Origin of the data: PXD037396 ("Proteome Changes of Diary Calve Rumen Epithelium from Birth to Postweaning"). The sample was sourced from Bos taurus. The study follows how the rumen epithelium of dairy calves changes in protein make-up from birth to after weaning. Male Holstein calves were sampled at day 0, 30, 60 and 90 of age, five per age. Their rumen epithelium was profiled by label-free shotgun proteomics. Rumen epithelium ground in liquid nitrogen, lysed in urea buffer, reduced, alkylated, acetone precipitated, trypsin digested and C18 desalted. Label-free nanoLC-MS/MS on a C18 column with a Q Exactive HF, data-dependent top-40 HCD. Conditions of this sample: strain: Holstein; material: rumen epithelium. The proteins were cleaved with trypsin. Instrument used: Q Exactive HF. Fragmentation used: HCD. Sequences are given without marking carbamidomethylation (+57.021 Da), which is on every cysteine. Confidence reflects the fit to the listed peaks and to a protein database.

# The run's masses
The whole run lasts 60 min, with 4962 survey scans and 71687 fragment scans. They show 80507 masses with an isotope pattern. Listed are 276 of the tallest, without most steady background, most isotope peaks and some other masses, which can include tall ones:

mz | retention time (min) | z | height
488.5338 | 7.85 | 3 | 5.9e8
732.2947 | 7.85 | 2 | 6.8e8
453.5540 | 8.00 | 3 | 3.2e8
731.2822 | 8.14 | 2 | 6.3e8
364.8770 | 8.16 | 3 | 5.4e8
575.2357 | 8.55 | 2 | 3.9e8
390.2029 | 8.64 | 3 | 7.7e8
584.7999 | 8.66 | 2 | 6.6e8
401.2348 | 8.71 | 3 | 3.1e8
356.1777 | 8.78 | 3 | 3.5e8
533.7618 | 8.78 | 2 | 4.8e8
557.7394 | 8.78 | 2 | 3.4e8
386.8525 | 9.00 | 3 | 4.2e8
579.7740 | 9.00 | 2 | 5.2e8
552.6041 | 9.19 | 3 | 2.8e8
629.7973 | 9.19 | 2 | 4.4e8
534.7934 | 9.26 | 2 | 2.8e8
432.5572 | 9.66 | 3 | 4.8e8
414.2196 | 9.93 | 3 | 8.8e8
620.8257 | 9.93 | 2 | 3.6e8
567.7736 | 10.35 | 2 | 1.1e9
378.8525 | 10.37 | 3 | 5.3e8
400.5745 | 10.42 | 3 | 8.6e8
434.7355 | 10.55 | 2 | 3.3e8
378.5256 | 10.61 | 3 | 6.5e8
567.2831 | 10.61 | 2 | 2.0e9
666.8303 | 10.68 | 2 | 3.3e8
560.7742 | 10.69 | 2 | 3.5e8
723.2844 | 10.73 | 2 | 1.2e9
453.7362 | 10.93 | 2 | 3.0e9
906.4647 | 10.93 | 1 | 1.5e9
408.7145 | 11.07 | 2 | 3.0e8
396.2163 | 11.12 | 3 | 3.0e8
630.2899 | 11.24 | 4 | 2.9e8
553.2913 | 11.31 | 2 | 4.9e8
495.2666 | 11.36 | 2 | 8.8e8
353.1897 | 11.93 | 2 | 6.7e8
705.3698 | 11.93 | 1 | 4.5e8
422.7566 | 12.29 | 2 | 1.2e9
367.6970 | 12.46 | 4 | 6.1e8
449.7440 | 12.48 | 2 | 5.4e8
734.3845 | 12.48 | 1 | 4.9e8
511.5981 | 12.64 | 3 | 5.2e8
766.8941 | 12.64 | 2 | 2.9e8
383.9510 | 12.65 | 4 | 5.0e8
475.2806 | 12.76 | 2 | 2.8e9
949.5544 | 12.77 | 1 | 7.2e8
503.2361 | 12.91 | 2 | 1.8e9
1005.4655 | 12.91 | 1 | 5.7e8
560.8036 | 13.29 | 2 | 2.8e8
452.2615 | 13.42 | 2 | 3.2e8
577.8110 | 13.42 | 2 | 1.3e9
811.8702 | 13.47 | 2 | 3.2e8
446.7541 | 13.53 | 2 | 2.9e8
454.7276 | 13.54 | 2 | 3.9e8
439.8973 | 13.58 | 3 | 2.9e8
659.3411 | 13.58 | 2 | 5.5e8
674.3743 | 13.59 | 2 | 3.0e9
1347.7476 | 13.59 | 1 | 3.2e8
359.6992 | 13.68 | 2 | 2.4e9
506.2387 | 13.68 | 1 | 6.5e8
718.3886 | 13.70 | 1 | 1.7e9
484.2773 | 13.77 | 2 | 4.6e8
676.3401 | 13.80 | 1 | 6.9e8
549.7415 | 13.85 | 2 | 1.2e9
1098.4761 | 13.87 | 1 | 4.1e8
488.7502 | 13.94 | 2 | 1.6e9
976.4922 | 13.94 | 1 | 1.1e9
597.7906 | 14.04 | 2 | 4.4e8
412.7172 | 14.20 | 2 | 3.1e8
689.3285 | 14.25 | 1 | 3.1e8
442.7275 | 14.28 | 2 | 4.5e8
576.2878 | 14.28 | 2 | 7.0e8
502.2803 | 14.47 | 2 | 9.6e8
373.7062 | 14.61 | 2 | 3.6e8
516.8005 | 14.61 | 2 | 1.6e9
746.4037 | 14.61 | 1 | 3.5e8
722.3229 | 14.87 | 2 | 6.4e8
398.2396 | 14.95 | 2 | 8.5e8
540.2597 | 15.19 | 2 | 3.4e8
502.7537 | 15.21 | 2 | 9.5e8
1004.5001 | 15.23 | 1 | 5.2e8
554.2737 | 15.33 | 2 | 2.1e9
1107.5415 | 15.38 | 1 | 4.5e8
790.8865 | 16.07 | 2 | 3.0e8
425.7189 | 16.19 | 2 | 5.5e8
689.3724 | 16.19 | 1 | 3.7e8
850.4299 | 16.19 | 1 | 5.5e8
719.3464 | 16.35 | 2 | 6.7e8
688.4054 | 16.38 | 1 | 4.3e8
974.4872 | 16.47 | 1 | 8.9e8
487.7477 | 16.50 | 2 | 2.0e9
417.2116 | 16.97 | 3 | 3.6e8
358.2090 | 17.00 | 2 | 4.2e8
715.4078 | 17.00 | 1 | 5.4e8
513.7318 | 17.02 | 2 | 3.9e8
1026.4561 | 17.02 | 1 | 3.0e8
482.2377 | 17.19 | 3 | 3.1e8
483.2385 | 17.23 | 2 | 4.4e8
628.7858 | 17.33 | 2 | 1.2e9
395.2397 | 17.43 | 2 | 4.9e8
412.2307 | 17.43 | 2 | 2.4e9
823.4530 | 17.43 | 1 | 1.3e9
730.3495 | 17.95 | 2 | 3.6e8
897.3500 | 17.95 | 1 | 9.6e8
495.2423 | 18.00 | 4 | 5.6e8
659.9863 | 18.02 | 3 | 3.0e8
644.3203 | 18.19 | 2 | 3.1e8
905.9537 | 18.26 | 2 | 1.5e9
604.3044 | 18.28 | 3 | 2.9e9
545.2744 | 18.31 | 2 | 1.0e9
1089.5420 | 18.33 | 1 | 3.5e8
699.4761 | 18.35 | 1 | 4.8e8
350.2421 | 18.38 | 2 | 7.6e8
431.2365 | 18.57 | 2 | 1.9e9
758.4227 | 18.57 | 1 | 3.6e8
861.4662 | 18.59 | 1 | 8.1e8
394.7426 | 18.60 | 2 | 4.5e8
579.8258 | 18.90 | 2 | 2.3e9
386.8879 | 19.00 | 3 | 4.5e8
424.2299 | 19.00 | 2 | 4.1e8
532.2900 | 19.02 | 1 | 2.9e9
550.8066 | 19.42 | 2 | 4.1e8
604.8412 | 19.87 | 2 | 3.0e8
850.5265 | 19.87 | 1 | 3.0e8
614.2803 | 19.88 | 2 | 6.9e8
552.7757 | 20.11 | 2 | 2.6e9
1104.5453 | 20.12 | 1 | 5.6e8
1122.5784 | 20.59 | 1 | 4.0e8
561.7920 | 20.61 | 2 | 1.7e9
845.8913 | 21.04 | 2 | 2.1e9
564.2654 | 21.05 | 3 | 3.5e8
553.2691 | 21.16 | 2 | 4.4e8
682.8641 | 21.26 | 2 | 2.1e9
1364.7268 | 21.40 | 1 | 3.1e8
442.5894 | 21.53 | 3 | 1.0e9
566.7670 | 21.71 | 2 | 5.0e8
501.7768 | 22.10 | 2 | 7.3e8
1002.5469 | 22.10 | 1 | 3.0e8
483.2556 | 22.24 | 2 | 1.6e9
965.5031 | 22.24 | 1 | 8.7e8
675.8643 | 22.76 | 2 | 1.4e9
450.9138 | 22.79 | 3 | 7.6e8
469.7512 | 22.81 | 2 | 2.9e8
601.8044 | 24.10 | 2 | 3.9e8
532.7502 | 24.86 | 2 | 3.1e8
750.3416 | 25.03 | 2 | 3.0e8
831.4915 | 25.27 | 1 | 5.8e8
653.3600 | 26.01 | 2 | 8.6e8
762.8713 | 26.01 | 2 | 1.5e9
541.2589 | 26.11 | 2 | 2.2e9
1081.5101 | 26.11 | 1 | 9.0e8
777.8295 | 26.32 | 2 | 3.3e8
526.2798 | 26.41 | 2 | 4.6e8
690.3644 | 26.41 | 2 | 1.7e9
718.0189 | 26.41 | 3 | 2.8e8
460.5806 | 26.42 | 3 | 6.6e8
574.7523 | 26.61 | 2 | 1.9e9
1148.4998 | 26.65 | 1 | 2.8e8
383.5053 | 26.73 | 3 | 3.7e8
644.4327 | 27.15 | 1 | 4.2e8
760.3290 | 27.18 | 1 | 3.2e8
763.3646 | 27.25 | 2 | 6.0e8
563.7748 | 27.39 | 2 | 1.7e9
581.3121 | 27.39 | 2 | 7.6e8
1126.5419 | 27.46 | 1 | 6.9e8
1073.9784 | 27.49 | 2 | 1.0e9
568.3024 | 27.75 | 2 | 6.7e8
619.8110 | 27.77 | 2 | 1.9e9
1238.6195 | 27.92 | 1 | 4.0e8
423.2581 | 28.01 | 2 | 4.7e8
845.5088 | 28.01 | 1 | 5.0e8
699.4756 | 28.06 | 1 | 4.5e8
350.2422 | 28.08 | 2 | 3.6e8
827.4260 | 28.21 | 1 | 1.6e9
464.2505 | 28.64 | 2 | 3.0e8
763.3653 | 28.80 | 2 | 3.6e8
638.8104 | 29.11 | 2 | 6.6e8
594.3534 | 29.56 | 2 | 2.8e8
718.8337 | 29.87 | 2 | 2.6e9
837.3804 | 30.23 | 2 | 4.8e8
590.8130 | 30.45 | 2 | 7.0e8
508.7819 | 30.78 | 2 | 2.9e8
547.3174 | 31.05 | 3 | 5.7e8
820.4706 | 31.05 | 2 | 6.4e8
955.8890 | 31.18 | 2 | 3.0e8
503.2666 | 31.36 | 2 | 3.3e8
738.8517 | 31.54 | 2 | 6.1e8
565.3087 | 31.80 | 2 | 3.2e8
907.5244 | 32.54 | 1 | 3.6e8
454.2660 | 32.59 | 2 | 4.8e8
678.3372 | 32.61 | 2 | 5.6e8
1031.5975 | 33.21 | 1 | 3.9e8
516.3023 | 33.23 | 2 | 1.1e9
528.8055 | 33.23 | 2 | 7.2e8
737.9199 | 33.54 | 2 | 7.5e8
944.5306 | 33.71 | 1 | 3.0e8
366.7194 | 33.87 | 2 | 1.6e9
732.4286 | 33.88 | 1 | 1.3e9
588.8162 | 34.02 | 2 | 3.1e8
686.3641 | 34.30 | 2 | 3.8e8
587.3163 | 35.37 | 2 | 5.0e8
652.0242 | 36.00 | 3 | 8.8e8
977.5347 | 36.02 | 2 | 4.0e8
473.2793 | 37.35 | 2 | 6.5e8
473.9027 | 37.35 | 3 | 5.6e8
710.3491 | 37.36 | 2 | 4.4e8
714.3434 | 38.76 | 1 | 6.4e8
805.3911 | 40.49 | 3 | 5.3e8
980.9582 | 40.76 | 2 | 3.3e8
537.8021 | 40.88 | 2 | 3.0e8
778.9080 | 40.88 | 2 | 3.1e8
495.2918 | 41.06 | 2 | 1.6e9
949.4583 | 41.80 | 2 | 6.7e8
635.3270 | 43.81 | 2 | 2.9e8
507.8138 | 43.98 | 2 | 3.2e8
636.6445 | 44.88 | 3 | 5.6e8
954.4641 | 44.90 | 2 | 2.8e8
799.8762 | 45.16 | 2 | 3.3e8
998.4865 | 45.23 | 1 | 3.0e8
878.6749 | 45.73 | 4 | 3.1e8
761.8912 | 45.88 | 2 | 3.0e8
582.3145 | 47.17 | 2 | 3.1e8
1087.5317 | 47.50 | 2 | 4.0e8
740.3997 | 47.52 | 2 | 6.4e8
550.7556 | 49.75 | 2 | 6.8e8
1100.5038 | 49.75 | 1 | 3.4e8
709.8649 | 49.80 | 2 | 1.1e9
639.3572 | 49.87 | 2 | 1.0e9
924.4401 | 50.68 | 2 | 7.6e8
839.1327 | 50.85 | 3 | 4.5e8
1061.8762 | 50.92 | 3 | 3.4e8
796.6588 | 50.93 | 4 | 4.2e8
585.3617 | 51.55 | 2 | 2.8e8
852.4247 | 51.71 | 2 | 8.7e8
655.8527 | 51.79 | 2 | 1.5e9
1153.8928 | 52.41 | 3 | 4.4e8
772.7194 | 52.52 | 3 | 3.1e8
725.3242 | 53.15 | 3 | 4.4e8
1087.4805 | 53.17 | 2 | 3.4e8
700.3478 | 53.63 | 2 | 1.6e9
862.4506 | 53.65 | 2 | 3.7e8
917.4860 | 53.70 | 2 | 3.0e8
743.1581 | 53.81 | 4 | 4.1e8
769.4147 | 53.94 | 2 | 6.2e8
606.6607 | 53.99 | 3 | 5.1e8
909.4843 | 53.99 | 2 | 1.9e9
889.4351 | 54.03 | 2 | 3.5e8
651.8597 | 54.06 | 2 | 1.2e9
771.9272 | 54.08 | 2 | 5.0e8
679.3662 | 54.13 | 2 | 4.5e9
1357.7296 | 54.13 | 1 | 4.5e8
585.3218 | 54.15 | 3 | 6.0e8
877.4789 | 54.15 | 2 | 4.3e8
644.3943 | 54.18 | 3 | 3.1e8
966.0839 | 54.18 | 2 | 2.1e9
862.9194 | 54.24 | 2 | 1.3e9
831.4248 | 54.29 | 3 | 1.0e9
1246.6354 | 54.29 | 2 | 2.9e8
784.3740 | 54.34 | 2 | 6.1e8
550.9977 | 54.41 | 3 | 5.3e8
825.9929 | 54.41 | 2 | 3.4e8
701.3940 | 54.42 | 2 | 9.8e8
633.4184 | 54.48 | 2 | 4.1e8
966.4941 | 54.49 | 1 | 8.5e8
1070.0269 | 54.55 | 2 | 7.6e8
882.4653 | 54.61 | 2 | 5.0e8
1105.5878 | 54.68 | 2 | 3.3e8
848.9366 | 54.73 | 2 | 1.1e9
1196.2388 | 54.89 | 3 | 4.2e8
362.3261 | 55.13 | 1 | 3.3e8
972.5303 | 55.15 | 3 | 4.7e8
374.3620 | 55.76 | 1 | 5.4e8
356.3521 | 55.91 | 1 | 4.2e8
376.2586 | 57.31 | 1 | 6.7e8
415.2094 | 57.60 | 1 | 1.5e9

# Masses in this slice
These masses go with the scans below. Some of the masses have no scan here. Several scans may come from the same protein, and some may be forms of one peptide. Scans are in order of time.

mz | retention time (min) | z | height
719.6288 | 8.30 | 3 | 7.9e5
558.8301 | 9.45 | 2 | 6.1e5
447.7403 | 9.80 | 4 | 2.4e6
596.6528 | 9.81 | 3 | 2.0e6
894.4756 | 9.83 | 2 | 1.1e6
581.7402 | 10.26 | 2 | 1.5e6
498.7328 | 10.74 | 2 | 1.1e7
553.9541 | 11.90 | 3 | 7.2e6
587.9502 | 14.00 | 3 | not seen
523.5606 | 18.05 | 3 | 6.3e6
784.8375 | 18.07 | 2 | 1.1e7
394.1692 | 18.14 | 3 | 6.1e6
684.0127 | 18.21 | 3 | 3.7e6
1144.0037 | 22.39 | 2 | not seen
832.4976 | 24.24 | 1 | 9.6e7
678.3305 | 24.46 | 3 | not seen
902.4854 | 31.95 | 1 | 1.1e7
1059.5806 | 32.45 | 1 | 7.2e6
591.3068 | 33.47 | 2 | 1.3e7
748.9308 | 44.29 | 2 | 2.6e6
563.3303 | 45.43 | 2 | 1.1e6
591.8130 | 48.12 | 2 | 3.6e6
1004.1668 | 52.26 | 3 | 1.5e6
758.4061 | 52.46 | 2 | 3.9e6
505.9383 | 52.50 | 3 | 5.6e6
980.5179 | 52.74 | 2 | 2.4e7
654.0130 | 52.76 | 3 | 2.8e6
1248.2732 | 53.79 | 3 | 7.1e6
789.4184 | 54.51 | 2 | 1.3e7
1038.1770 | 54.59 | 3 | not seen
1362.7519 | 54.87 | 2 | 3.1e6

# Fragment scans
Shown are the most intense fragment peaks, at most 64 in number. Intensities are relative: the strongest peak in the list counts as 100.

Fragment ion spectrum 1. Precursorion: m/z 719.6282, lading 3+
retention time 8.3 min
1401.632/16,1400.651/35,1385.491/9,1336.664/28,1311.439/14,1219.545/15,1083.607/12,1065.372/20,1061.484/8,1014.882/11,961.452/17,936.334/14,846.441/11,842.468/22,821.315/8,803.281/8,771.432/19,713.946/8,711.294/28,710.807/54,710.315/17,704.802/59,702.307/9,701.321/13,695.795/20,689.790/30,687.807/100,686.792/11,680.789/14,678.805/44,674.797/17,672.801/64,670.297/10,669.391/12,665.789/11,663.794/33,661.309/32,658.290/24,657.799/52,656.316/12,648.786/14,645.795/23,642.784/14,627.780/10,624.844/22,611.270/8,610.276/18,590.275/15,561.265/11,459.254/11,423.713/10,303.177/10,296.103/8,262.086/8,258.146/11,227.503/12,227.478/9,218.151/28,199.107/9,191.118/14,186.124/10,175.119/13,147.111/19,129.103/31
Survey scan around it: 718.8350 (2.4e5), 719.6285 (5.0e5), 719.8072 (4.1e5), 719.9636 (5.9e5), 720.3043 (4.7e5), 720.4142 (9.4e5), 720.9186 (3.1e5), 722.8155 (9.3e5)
Peptide call: KGASDCSDDEMDGKADGAEAK (99%)
From: Myosin-9 (MYH9, F1MQ37)
Ion assignments:
- 147.111: y1 +K
- 218.151: y2 +A
- 590.275: y6
- 661.309: y7 +A
- 846.441: y9 +GK
- 423.713: y9(2+)
- 961.452: y10 +D
- 611.270: y12(2+) +EM
- 1014.882: y20(2+)
- 186.124: b2 +KG
- 821.315: b8
- 936.334: b9 +D
- 1065.372: b10 +E
- 1311.439: b12 +MD
- 129.103: y1-H2O
- 803.281: b8-H2O
- 713.946: parent-NH3(3+)

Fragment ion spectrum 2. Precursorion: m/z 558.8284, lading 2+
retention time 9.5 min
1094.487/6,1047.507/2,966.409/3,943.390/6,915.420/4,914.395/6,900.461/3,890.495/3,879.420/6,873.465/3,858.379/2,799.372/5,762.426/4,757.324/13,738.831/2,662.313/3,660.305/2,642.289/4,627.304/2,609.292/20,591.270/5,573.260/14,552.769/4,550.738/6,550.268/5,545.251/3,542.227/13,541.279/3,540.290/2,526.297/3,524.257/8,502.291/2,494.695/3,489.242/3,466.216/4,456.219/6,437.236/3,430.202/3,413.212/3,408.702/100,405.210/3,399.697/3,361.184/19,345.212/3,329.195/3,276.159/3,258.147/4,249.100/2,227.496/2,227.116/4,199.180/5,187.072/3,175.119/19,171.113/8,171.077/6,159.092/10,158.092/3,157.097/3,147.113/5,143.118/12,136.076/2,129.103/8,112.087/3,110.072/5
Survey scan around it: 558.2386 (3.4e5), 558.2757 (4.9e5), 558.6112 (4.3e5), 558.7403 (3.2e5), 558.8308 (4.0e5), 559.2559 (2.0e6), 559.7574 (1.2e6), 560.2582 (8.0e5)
Peptide call: IIQHVLHEK (90%)
From: Transmembrane protease serine (TMPRSS11E, F1N633)
Ion assignments:
- 147.113: y1 +K
- 276.159: y2 +E
- 413.212: y3 +H
- 526.297: y4 +L
- 762.426: y6 +HV
- 890.495: y7 +Q
- 502.291: y8(2+) +I
- 129.103: y1-H2O
- 258.147: y2-H2O
- 873.465: y7-NH3
- 437.236: y7-NH3(2+)
- 199.180: a2
- 110.072: imm. H

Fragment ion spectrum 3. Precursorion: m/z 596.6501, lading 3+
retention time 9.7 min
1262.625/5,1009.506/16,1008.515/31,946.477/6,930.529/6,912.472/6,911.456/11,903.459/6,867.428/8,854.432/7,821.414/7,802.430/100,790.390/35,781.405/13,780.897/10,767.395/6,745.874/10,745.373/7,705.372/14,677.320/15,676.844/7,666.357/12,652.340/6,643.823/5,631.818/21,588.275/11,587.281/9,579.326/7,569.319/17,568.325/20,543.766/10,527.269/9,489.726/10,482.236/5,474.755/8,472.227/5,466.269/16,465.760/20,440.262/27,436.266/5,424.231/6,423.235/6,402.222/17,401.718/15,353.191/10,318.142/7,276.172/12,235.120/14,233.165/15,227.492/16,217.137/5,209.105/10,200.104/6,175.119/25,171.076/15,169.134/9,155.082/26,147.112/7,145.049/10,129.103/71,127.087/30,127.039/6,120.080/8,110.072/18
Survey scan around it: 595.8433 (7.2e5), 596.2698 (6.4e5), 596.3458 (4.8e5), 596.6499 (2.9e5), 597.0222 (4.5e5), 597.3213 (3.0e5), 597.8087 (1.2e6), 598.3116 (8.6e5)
Peptide call: KVAHSEKPGSTSAVSFR (99%)
From: Vesicle-associated membrane protein-associated protein A (VAPA, Q0VCY1)
Ion assignments:
- 175.119: y1 +R
- 579.326: y5
- 666.357: y6 +S
- 767.395: y7 +T
- 854.432: y8 +S
- 911.456: y9 +G
- 1008.515: y10 +P
- 676.844: y13(2+) +SEK
- 745.373: y14(2+) +H
- 780.897: y15(2+) +A
- 436.266: b4
- 652.340: b6 +SE
- 821.414: y16-H2O(2+)
- 482.236: internal-HSEK
- 110.072: imm. H
- 120.080: imm. F
- 745.874: y14(2+) 13C
- 781.405: y15(2+) 13C

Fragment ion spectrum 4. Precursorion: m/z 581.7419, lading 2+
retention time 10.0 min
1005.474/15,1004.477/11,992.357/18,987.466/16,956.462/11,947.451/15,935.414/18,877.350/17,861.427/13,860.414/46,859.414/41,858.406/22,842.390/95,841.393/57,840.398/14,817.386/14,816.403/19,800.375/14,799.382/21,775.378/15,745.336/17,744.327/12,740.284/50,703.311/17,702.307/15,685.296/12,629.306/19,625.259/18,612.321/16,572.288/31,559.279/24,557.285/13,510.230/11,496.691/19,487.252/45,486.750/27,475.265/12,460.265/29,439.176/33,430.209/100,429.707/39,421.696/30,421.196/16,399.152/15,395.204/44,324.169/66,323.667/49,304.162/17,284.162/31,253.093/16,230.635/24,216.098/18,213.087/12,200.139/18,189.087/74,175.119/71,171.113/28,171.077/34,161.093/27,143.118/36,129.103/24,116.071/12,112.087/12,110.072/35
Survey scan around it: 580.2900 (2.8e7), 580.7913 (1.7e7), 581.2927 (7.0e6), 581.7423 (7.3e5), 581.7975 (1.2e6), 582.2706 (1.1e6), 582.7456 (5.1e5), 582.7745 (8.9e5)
Peptide call: GLDHDDDYGR (99%)
From: Tight junction protein 2 (TJP2, A0A3Q1NJS7)
Ion assignments:
- 175.119: y1 +R
- 395.204: y3 +YG
- 510.230: y4 +D
- 625.259: y5 +D
- 740.284: y6 +D
- 877.350: y7 +H
- 439.176: y7(2+)
- 496.691: y8(2+) +D
- 171.113: b2 +GL
- 143.118: a2
- 110.072: imm. H
- 112.087: imm. R-NH3

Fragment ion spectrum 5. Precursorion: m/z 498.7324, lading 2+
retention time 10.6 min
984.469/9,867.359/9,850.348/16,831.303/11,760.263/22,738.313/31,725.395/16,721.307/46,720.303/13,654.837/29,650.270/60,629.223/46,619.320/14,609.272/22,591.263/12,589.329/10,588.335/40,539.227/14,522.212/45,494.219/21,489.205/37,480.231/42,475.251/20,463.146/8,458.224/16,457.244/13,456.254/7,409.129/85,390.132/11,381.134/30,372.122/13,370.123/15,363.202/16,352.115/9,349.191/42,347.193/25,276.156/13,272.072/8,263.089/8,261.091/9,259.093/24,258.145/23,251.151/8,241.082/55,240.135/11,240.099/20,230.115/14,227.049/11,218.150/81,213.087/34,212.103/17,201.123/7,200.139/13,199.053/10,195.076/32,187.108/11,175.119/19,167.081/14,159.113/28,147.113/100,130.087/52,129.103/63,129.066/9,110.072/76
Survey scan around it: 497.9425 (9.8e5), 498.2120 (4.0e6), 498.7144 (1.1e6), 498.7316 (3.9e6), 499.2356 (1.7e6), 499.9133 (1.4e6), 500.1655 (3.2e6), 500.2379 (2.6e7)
Peptide call: CQ[Ammonia-loss]HLQAEK (90%)
From: Myosin-9 (MYH9, F1MQ37)
Ion assignments:
- 147.113: y1 +K
- 276.156: y2 +E
- 347.193: y3 +A
- 475.251: y4 +Q
- 588.335: y5 +L
- 725.395: y6 +H
- 363.202: y6(2+)
- 272.072: b2 +CQ[Ammonia-loss]
- 409.129: b3 +H
- 522.212: b4 +L
- 650.270: b5 +Q
- 721.307: b6 +A
- 850.348: b7 +E
- 129.103: y1-H2O
- 130.087: y1-NH3
- 258.145: y2-H2O
- 457.244: y4-H2O
- 458.224: y4-NH3
- 381.134: a3
- 494.219: a4
- 251.151: internal-HL
- 110.072: imm. H

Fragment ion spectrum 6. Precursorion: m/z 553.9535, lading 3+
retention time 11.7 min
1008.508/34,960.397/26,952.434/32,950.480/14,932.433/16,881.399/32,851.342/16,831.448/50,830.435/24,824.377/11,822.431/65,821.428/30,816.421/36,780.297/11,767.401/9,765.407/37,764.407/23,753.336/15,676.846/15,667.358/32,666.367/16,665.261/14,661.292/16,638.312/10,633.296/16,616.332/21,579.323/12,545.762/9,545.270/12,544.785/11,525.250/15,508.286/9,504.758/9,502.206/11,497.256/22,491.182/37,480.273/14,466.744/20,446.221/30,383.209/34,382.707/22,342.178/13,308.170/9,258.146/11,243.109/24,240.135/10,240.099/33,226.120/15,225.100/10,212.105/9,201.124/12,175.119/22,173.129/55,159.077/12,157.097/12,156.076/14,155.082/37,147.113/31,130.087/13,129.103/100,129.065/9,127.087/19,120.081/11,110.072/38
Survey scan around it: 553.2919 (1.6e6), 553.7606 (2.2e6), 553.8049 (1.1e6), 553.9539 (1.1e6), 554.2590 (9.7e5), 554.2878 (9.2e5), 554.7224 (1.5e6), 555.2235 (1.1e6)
Relative to scan 3, the neutral mass is about 128.09 Da lighter. Shared peaks include scan 3's y1, y5, y7, y10 and y13(2+). Shifted by that mass: scan 3's b4 to 308.170 (b3 here).
Peptide call: VAHSEKPGSTSAVSFR (90%)
From: Vesicle-associated membrane protein-associated protein A (VAPA, Q0VCY1)
Ion assignments:
- 175.119: y1 +R
- 508.286: y4 +VSF
- 579.323: y5 +A
- 767.401: y7 +TS
- 1008.508: y10 +PGS
- 504.758: y10(2+)
- 676.846: y13(2+) +SEK
- 308.170: b3 +VAH
- 110.072: imm. H
- 120.081: imm. F

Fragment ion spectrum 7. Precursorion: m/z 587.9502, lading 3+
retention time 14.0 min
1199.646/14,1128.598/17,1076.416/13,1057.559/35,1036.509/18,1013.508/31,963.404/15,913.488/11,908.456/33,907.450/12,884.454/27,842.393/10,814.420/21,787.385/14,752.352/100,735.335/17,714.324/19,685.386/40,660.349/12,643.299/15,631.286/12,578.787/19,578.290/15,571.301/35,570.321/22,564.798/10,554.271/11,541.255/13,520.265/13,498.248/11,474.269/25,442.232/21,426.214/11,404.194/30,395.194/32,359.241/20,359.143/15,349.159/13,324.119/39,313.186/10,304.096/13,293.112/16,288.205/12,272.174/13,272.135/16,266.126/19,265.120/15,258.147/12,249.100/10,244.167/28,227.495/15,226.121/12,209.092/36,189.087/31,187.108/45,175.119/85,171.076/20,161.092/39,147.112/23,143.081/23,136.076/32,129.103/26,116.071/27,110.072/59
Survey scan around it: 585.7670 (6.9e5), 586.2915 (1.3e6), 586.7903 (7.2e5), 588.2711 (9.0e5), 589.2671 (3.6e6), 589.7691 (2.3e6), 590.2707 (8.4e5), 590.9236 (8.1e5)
Peptide call: STGDMAAAGSVEPSKEPK (99%)
From: Tight junction protein 2 (TJP2, A0A3Q1NJS7)
Ion assignments:
- 147.112: y1 +K
- 244.167: y2 +P
- 187.108: y3(2+) +E
- 685.386: y6 +PSK
- 814.420: y7 +E
- 913.488: y8 +V
- 1057.559: y10 +GS
- 1128.598: y11 +A
- 564.798: y11(2+)
- 1199.646: y12 +A
- 787.385: y16(2+)
- 189.087: b2 +ST
- 129.103: y1-H2O
- 570.321: y5-H2O
- 571.301: y5-NH3
- 520.265: y10-H2O(2+)
- 171.076: b2-H2O
- 161.092: a2
- 304.096: internal-GDM
- 313.186: internal-PSK
- 442.232: internal-EPSK

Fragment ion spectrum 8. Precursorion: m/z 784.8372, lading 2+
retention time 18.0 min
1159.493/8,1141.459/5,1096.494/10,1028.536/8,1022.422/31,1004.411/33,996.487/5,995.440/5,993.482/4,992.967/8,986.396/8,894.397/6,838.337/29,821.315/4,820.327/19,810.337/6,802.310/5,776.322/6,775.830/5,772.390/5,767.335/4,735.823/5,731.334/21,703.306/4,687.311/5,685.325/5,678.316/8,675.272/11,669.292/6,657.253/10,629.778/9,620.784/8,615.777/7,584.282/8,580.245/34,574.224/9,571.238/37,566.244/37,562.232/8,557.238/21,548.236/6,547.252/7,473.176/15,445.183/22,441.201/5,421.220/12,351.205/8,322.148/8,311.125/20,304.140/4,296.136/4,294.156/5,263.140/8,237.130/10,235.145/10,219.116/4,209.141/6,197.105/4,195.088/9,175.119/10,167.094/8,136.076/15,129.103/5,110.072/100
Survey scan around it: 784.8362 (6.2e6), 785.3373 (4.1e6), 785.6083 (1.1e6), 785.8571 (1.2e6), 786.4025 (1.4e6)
Peptide call: YDGHTTYPSHVYE (99%)
From: Flavin reductase (NADPH) (BLVRB, P52556)
Ion assignments:
- 311.125: y2 +YE
- 547.252: y4 +HV
- 731.334: y6 +PS
- 894.397: y7 +Y
- 995.440: y8 +T
- 1096.494: y9 +T
- 703.306: y12(2+) +DGH
- 473.176: b4
- 574.224: b5 +T
- 675.272: b6 +T
- 838.337: b7 +Y
- 1022.422: b9 +PS
- 1159.493: b10 +H
- 580.245: b10(2+)
- 629.778: b11(2+) +V
- 820.327: b7-H2O
- 1004.411: b9-H2O
- 1141.459: b10-H2O
- 571.238: b10-H2O(2+)
- 445.183: a4
- 810.337: a7
- 775.830: parent-H2O(2+)
- 776.322: parent-NH3(2+)
- 167.094: internal-GH-CO
- 195.088: internal-GH
- 235.145: internal-VY-CO
- 263.140: internal-VY
- 296.136: internal-GHT
- 304.140: internal-PSH-H2O
- 322.148: internal-PSH
- 421.220: internal-PSHV
- 584.282: internal-PSHVY
- 110.072: imm. H
- 136.076: imm. Y

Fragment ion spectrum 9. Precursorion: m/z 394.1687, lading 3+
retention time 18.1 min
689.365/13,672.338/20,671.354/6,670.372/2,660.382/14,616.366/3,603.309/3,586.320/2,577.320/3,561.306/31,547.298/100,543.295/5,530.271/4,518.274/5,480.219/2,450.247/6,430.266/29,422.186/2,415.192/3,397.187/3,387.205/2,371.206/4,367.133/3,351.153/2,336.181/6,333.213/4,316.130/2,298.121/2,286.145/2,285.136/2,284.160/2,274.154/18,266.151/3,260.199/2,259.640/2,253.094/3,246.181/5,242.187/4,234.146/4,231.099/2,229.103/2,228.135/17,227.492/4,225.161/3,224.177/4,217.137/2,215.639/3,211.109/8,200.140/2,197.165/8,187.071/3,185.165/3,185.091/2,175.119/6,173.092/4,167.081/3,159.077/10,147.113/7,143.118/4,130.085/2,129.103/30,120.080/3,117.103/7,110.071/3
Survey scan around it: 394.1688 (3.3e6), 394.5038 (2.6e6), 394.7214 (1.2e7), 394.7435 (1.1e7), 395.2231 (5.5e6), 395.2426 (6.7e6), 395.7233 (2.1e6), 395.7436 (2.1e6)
Peptide call: unidentified

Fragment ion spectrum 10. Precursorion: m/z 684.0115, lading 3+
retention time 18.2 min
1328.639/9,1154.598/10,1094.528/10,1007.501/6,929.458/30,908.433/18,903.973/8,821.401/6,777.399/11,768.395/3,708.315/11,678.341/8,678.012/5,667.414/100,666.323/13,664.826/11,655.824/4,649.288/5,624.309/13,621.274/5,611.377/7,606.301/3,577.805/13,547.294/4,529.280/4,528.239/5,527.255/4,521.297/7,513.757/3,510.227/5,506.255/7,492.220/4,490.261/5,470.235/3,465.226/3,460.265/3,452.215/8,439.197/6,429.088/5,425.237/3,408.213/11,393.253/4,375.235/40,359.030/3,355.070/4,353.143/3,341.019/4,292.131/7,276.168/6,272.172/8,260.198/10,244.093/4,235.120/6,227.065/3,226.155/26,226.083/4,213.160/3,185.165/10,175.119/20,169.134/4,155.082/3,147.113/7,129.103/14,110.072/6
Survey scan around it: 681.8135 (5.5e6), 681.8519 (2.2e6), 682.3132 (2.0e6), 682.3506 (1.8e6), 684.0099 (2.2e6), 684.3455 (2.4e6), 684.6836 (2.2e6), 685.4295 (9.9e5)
Peptide call: QDGPVPKPHSVSLSDTETR (99%)
From: Vesicle-associated membrane protein-associated protein A (VAPA, Q0VCY1)
Ion assignments:
- 175.119: y1 +R
- 276.168: y2 +T
- 506.255: y4 +TE
- 708.315: y6 +SD
- 821.401: y7 +L
- 908.433: y8 +S
- 1007.501: y9 +V
- 1094.528: y10 +S
- 1328.639: y12 +PH
- 664.826: y12(2+)
- 777.399: y14(2+) +PK
- 903.973: y17(2+) +GPV
- 244.093: b2 +QD
- 655.824: y12-H2O(2+)
- 768.395: y14-H2O(2+)
- 226.083: b2-H2O
- 227.065: b2-NH3
- 470.235: b9-NH3(2+)
- 513.757: b10-NH3(2+)
- 929.458: b18-H2O(2+)
- 678.012: parent-H2O(3+)
- 678.341: parent-NH3(3+)
- 460.265: internal-PKPH
- 110.072: imm. H

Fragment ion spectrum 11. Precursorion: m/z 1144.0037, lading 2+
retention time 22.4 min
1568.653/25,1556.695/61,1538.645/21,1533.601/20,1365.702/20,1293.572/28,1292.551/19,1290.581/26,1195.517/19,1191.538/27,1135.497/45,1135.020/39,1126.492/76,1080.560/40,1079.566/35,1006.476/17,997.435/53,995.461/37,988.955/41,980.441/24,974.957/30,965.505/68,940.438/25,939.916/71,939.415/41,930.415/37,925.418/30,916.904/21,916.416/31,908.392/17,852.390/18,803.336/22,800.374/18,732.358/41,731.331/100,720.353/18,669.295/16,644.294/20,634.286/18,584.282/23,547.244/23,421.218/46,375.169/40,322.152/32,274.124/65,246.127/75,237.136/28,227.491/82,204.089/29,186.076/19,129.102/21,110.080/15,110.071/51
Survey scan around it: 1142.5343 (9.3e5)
Against scan 8, the neutral mass is about 718.33 Da heavier. Shared peaks include that scan's y4, y6 and y8. Shifted by that mass, divided by the ion's charge: that scan's b5 to 1292.551 (b11 here), b7 to 1556.695 (b13 here), b10(2+) to 939.415 (b16(2+) here), b11(2+) to 988.955 (b17(2+) here).
Peptide call: CLTTDKYDGHTTYPSHVYE (99%)
From: Flavin reductase (NADPH) (BLVRB, P52556)
Ion assignments:
- 547.244: y4
- 634.286: y5 +S
- 731.331: y6 +P
- 995.461: y8 +TY
- 1290.581: y11 +GHT
- 1568.653: y13 +YD
- 274.124: b2 +CL
- 375.169: b3 +T
- 997.435: b8
- 1292.551: b11 +GHT
- 1556.695: b13 +TY
- 939.415: b16(2+) +PSH
- 988.955: b17(2+) +V
- 1538.645: b13-H2O
- 930.415: b16-H2O(2+)
- 980.441: b17-NH3(2+)
- 246.127: a2
- 1135.497: parent-NH3(2+)
- 237.136: internal-HV
- 322.152: internal-PSH
- 421.218: internal-PSHV
- 584.282: internal-PSHVY
- 110.071: imm. H
- 939.916: b16(2+) 13C

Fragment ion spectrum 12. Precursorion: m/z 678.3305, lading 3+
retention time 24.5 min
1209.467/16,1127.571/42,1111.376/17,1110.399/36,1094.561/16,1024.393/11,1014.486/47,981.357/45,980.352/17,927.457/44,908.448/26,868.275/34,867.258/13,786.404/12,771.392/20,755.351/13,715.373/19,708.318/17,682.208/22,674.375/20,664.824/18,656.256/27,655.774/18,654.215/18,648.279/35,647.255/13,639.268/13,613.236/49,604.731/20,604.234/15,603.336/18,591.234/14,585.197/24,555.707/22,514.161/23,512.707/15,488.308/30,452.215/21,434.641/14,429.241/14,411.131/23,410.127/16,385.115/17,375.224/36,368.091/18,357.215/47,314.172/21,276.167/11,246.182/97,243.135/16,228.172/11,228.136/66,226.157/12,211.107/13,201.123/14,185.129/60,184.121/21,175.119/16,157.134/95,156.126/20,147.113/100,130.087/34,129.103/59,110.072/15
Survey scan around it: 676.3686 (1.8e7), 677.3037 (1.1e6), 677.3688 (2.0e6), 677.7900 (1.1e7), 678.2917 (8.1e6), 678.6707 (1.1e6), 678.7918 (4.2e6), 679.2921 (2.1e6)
Relative to scan 10, the neutral mass is about 17.04 Da lighter. The peaks in common include scan 10's y1, y2, y6 and y12(2+).
Peptide call: [Gln->pyro-Glu]-QDGPVPKPHSVSLSDTETR (90%)
From: Vesicle-associated membrane protein-associated protein A (VAPA, Q0VCY1)
Ion assignments:
- 175.119: y1 +R
- 276.167: y2 +T
- 708.318: y6
- 664.824: y12(2+)
- 110.072: imm. H
Probable second peptide in the scan: VQISPDSGGLPER, 2+, precursor 677.85. Ions: b2 228.136, y7 715.373, y9 927.457, y10 1014.486, y11 1127.571

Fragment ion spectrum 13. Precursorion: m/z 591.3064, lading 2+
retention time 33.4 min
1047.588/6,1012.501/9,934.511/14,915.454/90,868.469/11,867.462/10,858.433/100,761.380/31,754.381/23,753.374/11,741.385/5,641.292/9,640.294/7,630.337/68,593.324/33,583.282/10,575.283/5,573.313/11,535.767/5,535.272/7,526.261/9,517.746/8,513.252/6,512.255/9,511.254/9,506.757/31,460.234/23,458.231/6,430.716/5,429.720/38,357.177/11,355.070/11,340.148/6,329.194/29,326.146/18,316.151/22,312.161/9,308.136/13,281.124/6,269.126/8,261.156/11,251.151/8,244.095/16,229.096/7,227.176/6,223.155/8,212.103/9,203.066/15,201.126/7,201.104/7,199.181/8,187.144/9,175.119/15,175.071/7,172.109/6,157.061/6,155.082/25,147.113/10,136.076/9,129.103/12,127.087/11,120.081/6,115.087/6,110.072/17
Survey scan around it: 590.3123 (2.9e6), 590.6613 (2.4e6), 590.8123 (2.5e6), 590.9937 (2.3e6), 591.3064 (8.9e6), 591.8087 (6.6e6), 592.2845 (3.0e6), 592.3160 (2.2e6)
Peptide call: SDLLLESYNK (90%)
From: Myosin-9 (MYH9, F1MQ37)
Ion assignments:
- 147.113: y1 +K
- 261.156: y2 +N
- 511.254: y4 +SY
- 640.294: y5 +E
- 753.374: y6 +L
- 203.066: b2 +SD
- 316.151: b3 +L
- 129.103: y1-H2O
- 175.071: a2
- 136.076: imm. Y
Probable second peptide in the scan: GGGPGPMGLMGPR, 2+, precursor 592.29. Ions: y1 175.119, b4 269.126, b5 326.146, y3 329.194, y4 460.234, y6 630.337, y7 761.380, y8 858.433, y9 915.454

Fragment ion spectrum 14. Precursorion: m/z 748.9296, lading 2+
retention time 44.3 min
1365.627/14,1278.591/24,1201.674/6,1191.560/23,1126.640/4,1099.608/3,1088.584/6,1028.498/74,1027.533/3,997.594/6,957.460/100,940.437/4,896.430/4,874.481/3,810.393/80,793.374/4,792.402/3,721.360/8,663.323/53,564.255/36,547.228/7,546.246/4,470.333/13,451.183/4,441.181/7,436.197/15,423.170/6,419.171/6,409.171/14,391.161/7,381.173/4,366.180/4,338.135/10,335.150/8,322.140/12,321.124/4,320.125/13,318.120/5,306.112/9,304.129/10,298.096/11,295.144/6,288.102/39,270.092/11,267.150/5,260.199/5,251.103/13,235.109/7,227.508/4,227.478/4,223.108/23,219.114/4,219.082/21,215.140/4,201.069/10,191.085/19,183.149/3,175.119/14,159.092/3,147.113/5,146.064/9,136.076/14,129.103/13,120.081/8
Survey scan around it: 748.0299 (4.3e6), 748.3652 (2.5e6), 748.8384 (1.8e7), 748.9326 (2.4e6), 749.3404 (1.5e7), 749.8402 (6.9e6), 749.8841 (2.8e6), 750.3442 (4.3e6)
Peptide call: ELKEN[Deamidated]GELLPILK (30%) / none of these (70%)
From: Glutaredoxin-3 (GLRX3, Q58DA7), if the peptide is right
Ion assignments:
- 147.113: y1 +K
- 260.199: y2 +L
- 470.333: y4 +PI
- 997.594: y9
- 1126.640: y10 +E
- 1027.533: b9
- 129.103: y1-H2O
- 896.430: b8-H2O
- 215.140: a2

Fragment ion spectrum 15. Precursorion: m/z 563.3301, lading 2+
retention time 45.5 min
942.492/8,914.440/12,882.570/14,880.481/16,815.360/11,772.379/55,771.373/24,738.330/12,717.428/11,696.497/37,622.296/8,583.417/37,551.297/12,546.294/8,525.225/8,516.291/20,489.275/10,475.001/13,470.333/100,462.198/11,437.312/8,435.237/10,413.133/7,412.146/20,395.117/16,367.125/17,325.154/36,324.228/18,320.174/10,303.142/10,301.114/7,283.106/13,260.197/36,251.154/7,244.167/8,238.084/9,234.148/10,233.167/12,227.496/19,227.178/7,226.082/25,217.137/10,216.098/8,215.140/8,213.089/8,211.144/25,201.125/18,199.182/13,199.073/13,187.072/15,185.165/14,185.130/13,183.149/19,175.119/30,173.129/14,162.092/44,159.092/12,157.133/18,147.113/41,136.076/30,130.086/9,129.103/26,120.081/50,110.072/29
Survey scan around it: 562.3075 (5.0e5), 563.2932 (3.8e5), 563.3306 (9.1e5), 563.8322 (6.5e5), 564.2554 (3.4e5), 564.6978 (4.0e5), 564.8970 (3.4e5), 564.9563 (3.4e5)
Peptide call: ENGELLPILK (99%)
From: Glutaredoxin-3 (GLRX3, Q58DA7)
Ion assignments:
- 147.113: y1 +K
- 260.197: y2 +L
- 470.333: y4 +PI
- 583.417: y5 +L
- 696.497: y6 +L
- 882.570: y8 +GE
- 301.114: b3 +ENG
- 129.103: y1-H2O
- 130.086: y1-NH3
- 226.082: b2-H2O
- 283.106: b3-H2O
- 412.146: b4-H2O
- 413.133: b4-NH3
- 525.225: b5-H2O
- 216.098: a2
- 324.228: internal-LLP
- 437.312: internal-LLPI

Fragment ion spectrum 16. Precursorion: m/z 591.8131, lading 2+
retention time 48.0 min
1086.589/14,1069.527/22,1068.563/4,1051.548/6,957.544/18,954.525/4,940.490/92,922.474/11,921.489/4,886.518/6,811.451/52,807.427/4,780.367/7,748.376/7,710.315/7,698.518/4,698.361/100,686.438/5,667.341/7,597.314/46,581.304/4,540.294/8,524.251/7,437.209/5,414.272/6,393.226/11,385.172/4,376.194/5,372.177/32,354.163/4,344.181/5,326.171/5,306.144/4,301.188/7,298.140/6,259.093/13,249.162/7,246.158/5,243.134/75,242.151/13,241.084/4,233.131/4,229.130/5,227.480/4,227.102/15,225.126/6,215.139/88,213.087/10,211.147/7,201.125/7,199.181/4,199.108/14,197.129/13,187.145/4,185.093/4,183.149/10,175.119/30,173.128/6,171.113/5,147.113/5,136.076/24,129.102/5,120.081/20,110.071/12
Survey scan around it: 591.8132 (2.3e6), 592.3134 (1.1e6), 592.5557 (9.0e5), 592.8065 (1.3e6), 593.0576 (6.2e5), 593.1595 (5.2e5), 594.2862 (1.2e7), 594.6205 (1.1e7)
Peptide call: LEEITGFFAR (99%)
From: Sulfhydryl oxidase (QSOX1, F1MM32)
Ion assignments:
- 175.119: y1 +R
- 246.158: y2 +A
- 393.226: y3 +F
- 540.294: y4 +F
- 597.314: y5 +G
- 698.361: y6 +T
- 811.451: y7 +I
- 940.490: y8 +E
- 1069.527: y9 +E
- 243.134: b2 +LE
- 372.177: b3 +E
- 229.130: y2-NH3
- 376.194: y3-NH3
- 922.474: y8-H2O
- 225.126: b2-H2O
- 354.163: b3-H2O
- 215.139: a2
- 344.181: a3
- 241.084: internal-EE-H2O
- 259.093: internal-EE
- 306.144: internal-TGF
- 120.081: imm. F

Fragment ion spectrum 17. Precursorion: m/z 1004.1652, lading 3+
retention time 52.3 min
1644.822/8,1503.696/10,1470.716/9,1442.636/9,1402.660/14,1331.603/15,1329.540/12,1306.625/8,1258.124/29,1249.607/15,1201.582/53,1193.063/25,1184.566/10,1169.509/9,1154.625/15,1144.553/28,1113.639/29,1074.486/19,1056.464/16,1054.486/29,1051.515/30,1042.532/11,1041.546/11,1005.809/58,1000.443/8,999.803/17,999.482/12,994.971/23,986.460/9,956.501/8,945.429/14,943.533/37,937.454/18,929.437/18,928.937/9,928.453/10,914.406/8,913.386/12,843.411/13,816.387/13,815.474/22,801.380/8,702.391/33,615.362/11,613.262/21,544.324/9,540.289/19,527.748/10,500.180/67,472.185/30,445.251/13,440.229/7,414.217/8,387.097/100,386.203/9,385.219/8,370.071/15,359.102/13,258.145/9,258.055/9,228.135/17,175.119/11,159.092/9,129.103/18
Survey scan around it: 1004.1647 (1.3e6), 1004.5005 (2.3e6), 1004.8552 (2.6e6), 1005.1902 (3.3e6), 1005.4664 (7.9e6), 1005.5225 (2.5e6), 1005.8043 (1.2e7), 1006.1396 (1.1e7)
Peptide call: LKGIEEEEILPGFILCDPNNLCHSGR (90%)
From: GSPT1 protein (GSPT1, A7YWL9)
Ion assignments:
- 175.119: y1 +R
- 1054.486: y9
- 527.748: y9(2+)
- 1169.509: y10 +D
- 1329.540: y11 +C
- 1442.636: y12 +L
- 928.937: y16(2+)
- 928.453: b8
- 1041.546: b9 +I
- 1154.625: b10 +L
- 929.437: y16(2+) 13C

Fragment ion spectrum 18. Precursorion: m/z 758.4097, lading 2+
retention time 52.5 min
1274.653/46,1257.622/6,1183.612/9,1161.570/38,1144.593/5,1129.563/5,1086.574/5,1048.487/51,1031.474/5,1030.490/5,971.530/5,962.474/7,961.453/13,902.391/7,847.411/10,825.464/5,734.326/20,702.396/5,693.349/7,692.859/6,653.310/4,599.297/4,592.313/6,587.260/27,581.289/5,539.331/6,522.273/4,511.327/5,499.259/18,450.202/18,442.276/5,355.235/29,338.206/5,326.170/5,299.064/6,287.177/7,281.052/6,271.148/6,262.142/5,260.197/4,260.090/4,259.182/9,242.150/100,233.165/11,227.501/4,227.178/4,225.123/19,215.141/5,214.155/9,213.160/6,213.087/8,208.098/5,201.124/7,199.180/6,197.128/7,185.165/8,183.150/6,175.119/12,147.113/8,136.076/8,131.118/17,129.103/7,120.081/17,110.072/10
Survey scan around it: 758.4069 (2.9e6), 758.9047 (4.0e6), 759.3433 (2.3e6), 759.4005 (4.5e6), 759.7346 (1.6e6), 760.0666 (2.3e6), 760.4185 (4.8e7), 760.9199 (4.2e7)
Peptide call: LQLLSNLFHGMDK (90%)
From: Eukaryotic translation initiation factor 3 subunit M (EIF3M, Q3T148)
Ion assignments:
- 147.113: y1 +K
- 262.142: y2 +D
- 450.202: y4 +GM
- 587.260: y5 +H
- 734.326: y6 +F
- 847.411: y7 +L
- 961.453: y8 +N
- 1048.487: y9 +S
- 1161.570: y10 +L
- 581.289: y10(2+)
- 1274.653: y11 +L
- 242.150: b2 +LQ
- 355.235: b3 +L
- 129.103: y1-H2O
- 1257.622: y11-NH3
- 692.859: y12-H2O(2+)
- 693.349: y12-NH3(2+)
- 225.123: b2-NH3
- 338.206: b3-NH3
- 214.155: a2
- 201.124: internal-LS
- 110.072: imm. H
- 120.081: imm. F

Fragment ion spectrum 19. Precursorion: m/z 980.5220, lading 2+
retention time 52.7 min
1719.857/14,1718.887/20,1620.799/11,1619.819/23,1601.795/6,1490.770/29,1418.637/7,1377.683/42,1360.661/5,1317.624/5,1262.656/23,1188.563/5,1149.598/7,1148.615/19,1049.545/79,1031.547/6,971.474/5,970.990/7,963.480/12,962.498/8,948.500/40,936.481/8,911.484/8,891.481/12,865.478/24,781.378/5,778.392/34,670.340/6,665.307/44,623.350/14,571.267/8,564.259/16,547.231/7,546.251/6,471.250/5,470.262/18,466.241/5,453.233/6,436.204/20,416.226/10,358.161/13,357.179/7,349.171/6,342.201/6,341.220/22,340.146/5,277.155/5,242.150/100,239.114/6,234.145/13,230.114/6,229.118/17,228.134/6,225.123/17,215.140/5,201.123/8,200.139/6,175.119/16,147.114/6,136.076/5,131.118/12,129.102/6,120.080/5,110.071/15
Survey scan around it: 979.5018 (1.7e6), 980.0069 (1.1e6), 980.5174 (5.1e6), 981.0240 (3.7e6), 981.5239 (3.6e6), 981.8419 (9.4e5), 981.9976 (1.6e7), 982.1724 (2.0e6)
Peptide call: LQVELDNVTGLLTQSDSK (99%)
From: Myosin-9 (MYH9, F1MQ37)
Ion assignments:
- 147.114: y1 +K
- 234.145: y2 +S
- 349.171: y3 +D
- 436.204: y4 +S
- 564.259: y5 +Q
- 665.307: y6 +T
- 778.392: y7 +L
- 891.481: y8 +L
- 948.500: y9 +G
- 1049.545: y10 +T
- 1148.615: y11 +V
- 1262.656: y12 +N
- 1377.683: y13 +D
- 1490.770: y14 +L
- 1619.819: y15 +E
- 1718.887: y16 +V
- 242.150: b2 +LQ
- 341.220: b3 +V
- 470.262: b4 +E
- 911.484: b8
- 129.102: y1-H2O
- 546.251: y5-H2O
- 547.231: y5-NH3
- 466.241: y9-NH3(2+)
- 1031.547: y10-H2O
- 1360.661: y13-NH3
- 1601.795: y15-H2O
- 225.123: b2-NH3
- 453.233: b4-NH3
- 200.139: internal-QV-CO
- 201.123: internal-VT
- 215.140: internal-LT
- 228.134: internal-QV
- 229.118: internal-VE
- 230.114: internal-TQ
- 342.201: internal-VEL
- 357.179: internal-QVE
- 358.161: internal-ELD

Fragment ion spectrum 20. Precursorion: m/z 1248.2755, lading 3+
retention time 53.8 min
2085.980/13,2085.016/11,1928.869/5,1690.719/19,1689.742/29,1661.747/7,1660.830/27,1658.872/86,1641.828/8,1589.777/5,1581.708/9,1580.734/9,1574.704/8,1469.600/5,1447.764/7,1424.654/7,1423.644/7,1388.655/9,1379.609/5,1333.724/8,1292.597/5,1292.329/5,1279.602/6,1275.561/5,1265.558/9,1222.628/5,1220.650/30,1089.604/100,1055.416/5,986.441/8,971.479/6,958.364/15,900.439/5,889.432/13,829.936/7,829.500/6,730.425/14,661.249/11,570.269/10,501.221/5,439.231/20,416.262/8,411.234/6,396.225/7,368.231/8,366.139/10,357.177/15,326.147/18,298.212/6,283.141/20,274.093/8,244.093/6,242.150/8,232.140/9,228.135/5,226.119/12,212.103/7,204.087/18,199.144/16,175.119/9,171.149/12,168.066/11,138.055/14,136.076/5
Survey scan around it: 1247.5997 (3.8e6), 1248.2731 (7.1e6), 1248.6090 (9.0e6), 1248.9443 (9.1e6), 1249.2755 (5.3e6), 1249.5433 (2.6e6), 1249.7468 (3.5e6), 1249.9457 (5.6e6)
Peptide call: YFNPIGAHASGCIGEDPQGIPNNLMPYVSQVAIGR (99%)
From: UDP-glucose 4-epimerase (GALE, Q3T105)
Ion assignments:
- 175.119: y1 +R
- 232.140: y2 +G
- 416.262: y4 +AI
- 730.425: y7 +SQV
- 829.500: y8 +V
- 1089.604: y10 +PY
- 1220.650: y11 +M
- 1333.724: y12 +L
- 1447.764: y13 +N
- 1658.872: y15 +PN
- 829.936: y15(2+)
- 900.439: b8
- 971.479: b9 +A
- 1275.561: b12 +SGC
- 1388.655: b13 +I
- 1574.704: b15 +GE
- 1689.742: b16 +D
- 986.441: b19(2+) +PQG
- 1641.828: y15-NH3
- 283.141: a2
- 1661.747: a16
- 212.103: internal-NP
- 226.119: internal-PQ
- 228.135: internal-NL
- 242.150: internal-IGA
- 326.147: internal-PNN
- 396.225: internal-PQGI
- 439.231: internal-IPNN
- 570.269: internal-PNNLM
- 136.076: imm. Y

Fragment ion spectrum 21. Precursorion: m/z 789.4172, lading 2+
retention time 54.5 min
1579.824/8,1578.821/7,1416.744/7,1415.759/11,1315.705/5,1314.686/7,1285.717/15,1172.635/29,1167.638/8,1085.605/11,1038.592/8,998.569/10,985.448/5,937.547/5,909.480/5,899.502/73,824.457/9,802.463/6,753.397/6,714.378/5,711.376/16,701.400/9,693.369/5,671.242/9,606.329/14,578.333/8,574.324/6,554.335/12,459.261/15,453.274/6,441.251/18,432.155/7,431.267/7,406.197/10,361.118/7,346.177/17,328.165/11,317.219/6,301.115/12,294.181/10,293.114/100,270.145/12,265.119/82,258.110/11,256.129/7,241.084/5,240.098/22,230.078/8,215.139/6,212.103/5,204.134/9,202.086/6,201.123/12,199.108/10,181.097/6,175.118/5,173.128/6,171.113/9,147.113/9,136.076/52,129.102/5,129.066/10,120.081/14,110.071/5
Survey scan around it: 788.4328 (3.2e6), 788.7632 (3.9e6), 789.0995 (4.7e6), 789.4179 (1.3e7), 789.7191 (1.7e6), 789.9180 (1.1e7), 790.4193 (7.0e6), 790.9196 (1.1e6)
Peptide call: YEISSVPTFLFFK (99%)
From: Glutaredoxin-3 (GLRX3, Q58DA7)
Ion assignments:
- 147.113: y1 +K
- 294.181: y2 +F
- 441.251: y3 +F
- 554.335: y4 +L
- 701.400: y5 +F
- 899.502: y7 +PT
- 998.569: y8 +V
- 1085.605: y9 +S
- 1172.635: y10 +S
- 1285.717: y11 +I
- 293.114: b2 +YE
- 406.197: b3 +I
- 129.102: y1-H2O
- 265.119: a2
- 171.113: internal-PT-CO
- 173.128: internal-IS-CO
- 181.097: internal-PT-H2O
- 199.108: internal-PT
- 201.123: internal-IS
- 328.165: internal-PTF-H2O
- 346.177: internal-PTF
- 459.261: internal-PTFL
- 606.329: internal-PTFLF
- 753.397: internal-PTFLFF
- 120.081: imm. F
- 136.076: imm. Y

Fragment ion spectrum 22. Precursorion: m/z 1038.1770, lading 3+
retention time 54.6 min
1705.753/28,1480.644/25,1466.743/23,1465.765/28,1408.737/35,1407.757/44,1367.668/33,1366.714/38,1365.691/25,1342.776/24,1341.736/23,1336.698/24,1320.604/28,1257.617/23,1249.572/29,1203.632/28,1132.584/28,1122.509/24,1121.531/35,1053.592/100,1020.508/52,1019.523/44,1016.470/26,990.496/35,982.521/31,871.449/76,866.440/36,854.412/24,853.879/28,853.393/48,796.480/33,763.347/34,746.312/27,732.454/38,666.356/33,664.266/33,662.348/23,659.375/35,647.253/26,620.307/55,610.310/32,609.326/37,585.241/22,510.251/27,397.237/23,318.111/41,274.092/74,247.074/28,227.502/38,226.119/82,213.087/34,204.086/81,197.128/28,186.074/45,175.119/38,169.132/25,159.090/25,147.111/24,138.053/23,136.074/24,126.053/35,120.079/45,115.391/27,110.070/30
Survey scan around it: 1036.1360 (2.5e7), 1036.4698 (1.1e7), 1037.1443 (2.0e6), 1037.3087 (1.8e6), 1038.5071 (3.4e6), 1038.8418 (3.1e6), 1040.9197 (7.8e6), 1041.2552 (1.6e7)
Peptide call: SLLVVHFWAPWAPQCAQMNDVMAELAK (90%)
From: Glutaredoxin-3 (GLRX3, Q58DA7)
Ion assignments:
- 147.111: y1 +K
- 662.348: y6
- 990.496: y9 +NDV
- 1121.531: y10 +M
- 1249.572: y11 +Q
- 1320.604: y12 +A
- 1480.644: y13 +C
- 1705.753: y15 +PQ
- 853.393: y15(2+)
- 796.480: b7
- 1053.592: b9 +WA
- 1336.698: b11 +PW
- 1407.757: b12 +A
- 585.241: internal-PQCAQ
- 110.070: imm. H
- 120.079: imm. F
- 159.090: imm. W

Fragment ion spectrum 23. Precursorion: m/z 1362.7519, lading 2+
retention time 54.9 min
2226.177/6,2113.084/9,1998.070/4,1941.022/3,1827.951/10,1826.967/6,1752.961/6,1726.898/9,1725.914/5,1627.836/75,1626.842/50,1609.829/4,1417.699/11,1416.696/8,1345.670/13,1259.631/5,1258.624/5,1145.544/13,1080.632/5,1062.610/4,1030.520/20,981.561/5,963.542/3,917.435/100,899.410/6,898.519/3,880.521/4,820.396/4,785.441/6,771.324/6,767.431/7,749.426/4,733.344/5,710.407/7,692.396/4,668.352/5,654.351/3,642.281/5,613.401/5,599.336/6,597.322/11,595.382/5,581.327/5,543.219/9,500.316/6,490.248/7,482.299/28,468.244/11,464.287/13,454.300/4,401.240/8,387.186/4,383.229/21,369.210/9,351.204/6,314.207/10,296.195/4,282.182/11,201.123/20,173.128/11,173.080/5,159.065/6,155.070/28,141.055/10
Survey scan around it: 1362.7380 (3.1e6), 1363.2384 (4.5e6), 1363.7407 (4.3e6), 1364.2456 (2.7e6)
Peptide call: SILSVLN[Deamidated]GLTVPIASIDIPSGWDVEK (95%)
From: NAD(P)H-hydrate epimerase (NAXE, Q6QRN6)
Ion assignments:
- 490.248: y4
- 733.344: y6 +GW
- 820.396: y7 +S
- 917.435: y8 +P
- 1030.520: y9 +I
- 1145.544: y10 +D
- 1258.624: y11 +I
- 1345.670: y12 +S
- 1416.696: y13 +A
- 1626.842: y15 +PI
- 1725.914: y16 +V
- 1826.967: y17 +T
- 201.123: b2 +SI
- 314.207: b3 +L
- 401.240: b4 +S
- 500.316: b5 +V
- 613.401: b6 +L
- 785.441: b8 +N[Deamidated]G
- 898.519: b9 +L
- 899.410: y8-H2O
- 1609.829: y15-NH3
- 296.195: b3-H2O
- 383.229: b4-H2O
- 482.299: b5-H2O
- 595.382: b6-H2O
- 710.407: b7-H2O
- 767.431: b8-H2O
- 880.521: b9-H2O
- 981.561: b10-H2O
- 1080.632: b11-H2O
- 173.128: a2
- 282.182: internal-PIA
- 369.210: internal-PIAS
- 387.186: internal-N[Deamidated]GLT
- 543.219: internal-PSGWD
- 597.322: internal-PIASID
- 1259.631: y11 13C
- 1417.699: y13 13C
- 1627.836: y15 13C

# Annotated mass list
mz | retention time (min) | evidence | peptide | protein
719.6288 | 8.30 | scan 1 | KGASDCSDDEMDGKADGAEAK | MYH9
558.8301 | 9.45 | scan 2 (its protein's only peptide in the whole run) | IIQHVLHEK | TMPRSS11E (rests on one peptide)
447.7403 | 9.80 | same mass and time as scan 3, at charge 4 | KVAHSEKPGSTSAVSFR | VAPA
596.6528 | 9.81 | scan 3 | KVAHSEKPGSTSAVSFR | VAPA
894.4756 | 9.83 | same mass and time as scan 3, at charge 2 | KVAHSEKPGSTSAVSFR | VAPA
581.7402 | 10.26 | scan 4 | GLDHDDDYGR | TJP2
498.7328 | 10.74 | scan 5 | CQ[Ammonia-loss]HLQAEK | MYH9
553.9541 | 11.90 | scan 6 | VAHSEKPGSTSAVSFR | VAPA
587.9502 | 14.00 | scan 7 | STGDMAAAGSVEPSKEPK | TJP2
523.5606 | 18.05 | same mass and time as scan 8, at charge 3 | YDGHTTYPSHVYE | BLVRB
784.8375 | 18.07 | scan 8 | YDGHTTYPSHVYE | BLVRB
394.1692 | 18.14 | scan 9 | no label | -
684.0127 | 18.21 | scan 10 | QDGPVPKPHSVSLSDTETR | VAPA
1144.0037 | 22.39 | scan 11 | CLTTDKYDGHTTYPSHVYE | BLVRB
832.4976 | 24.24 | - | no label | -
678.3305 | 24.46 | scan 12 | [Gln->pyro-Glu]-QDGPVPKPHSVSLSDTETR | VAPA
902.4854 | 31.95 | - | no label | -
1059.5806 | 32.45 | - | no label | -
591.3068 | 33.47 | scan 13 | SDLLLESYNK | MYH9
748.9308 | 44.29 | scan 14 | ELKEN[Deamidated]GELLPILK (only a guess) | GLRX3, if the peptide is right
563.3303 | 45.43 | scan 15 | ENGELLPILK | GLRX3
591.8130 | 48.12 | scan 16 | LEEITGFFAR | QSOX1
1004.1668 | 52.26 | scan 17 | LKGIEEEEILPGFILCDPNNLCHSGR | GSPT1
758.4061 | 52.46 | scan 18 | LQLLSNLFHGMDK | EIF3M
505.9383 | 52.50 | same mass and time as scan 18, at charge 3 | LQLLSNLFHGMDK | EIF3M
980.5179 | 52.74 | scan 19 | LQVELDNVTGLLTQSDSK | MYH9
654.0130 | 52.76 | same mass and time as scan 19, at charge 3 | LQVELDNVTGLLTQSDSK | MYH9
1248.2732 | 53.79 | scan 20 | YFNPIGAHASGCIGEDPQGIPNNLMPYVSQVAIGR | GALE
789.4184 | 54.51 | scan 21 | YEISSVPTFLFFK | GLRX3
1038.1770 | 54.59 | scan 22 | SLLVVHFWAPWAPQCAQMNDVMAELAK | GLRX3
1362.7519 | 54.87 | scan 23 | SILSVLN[Deamidated]GLTVPIASIDIPSGWDVEK | NAXE

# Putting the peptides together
- Scans 1, 5, 13 and 19: 4 peptides of Myosin-9 (MYH9, F1MQ37). These scans cover residues 290-299, 931-938, 1278-1295 and 1937-1957 of its 1965 residues.
- Scans 3, 6, 10 and 12: 3 peptides of Vesicle-associated membrane protein-associated protein A (VAPA, Q0VCY1). These scans cover residues 155-173 and 205-221 of its 249 residues.
- Scans 4 and 7: 2 peptides of Tight junction protein 2 (TJP2, A0A3Q1NJS7). These scans cover residues 196-205 and 445-462 of its 1174 residues.
- Scans 8 and 11: 2 peptides of Flavin reductase (NADPH) (BLVRB, P52556). These scans cover residues 188-206 of its 206 residues.
- Scans 15, 21 and 22: 3 peptides of Glutaredoxin-3 (GLRX3, Q58DA7). These scans cover residues 31-57, 79-91 and 322-331 of its 334 residues. Scan 14 may belong here too.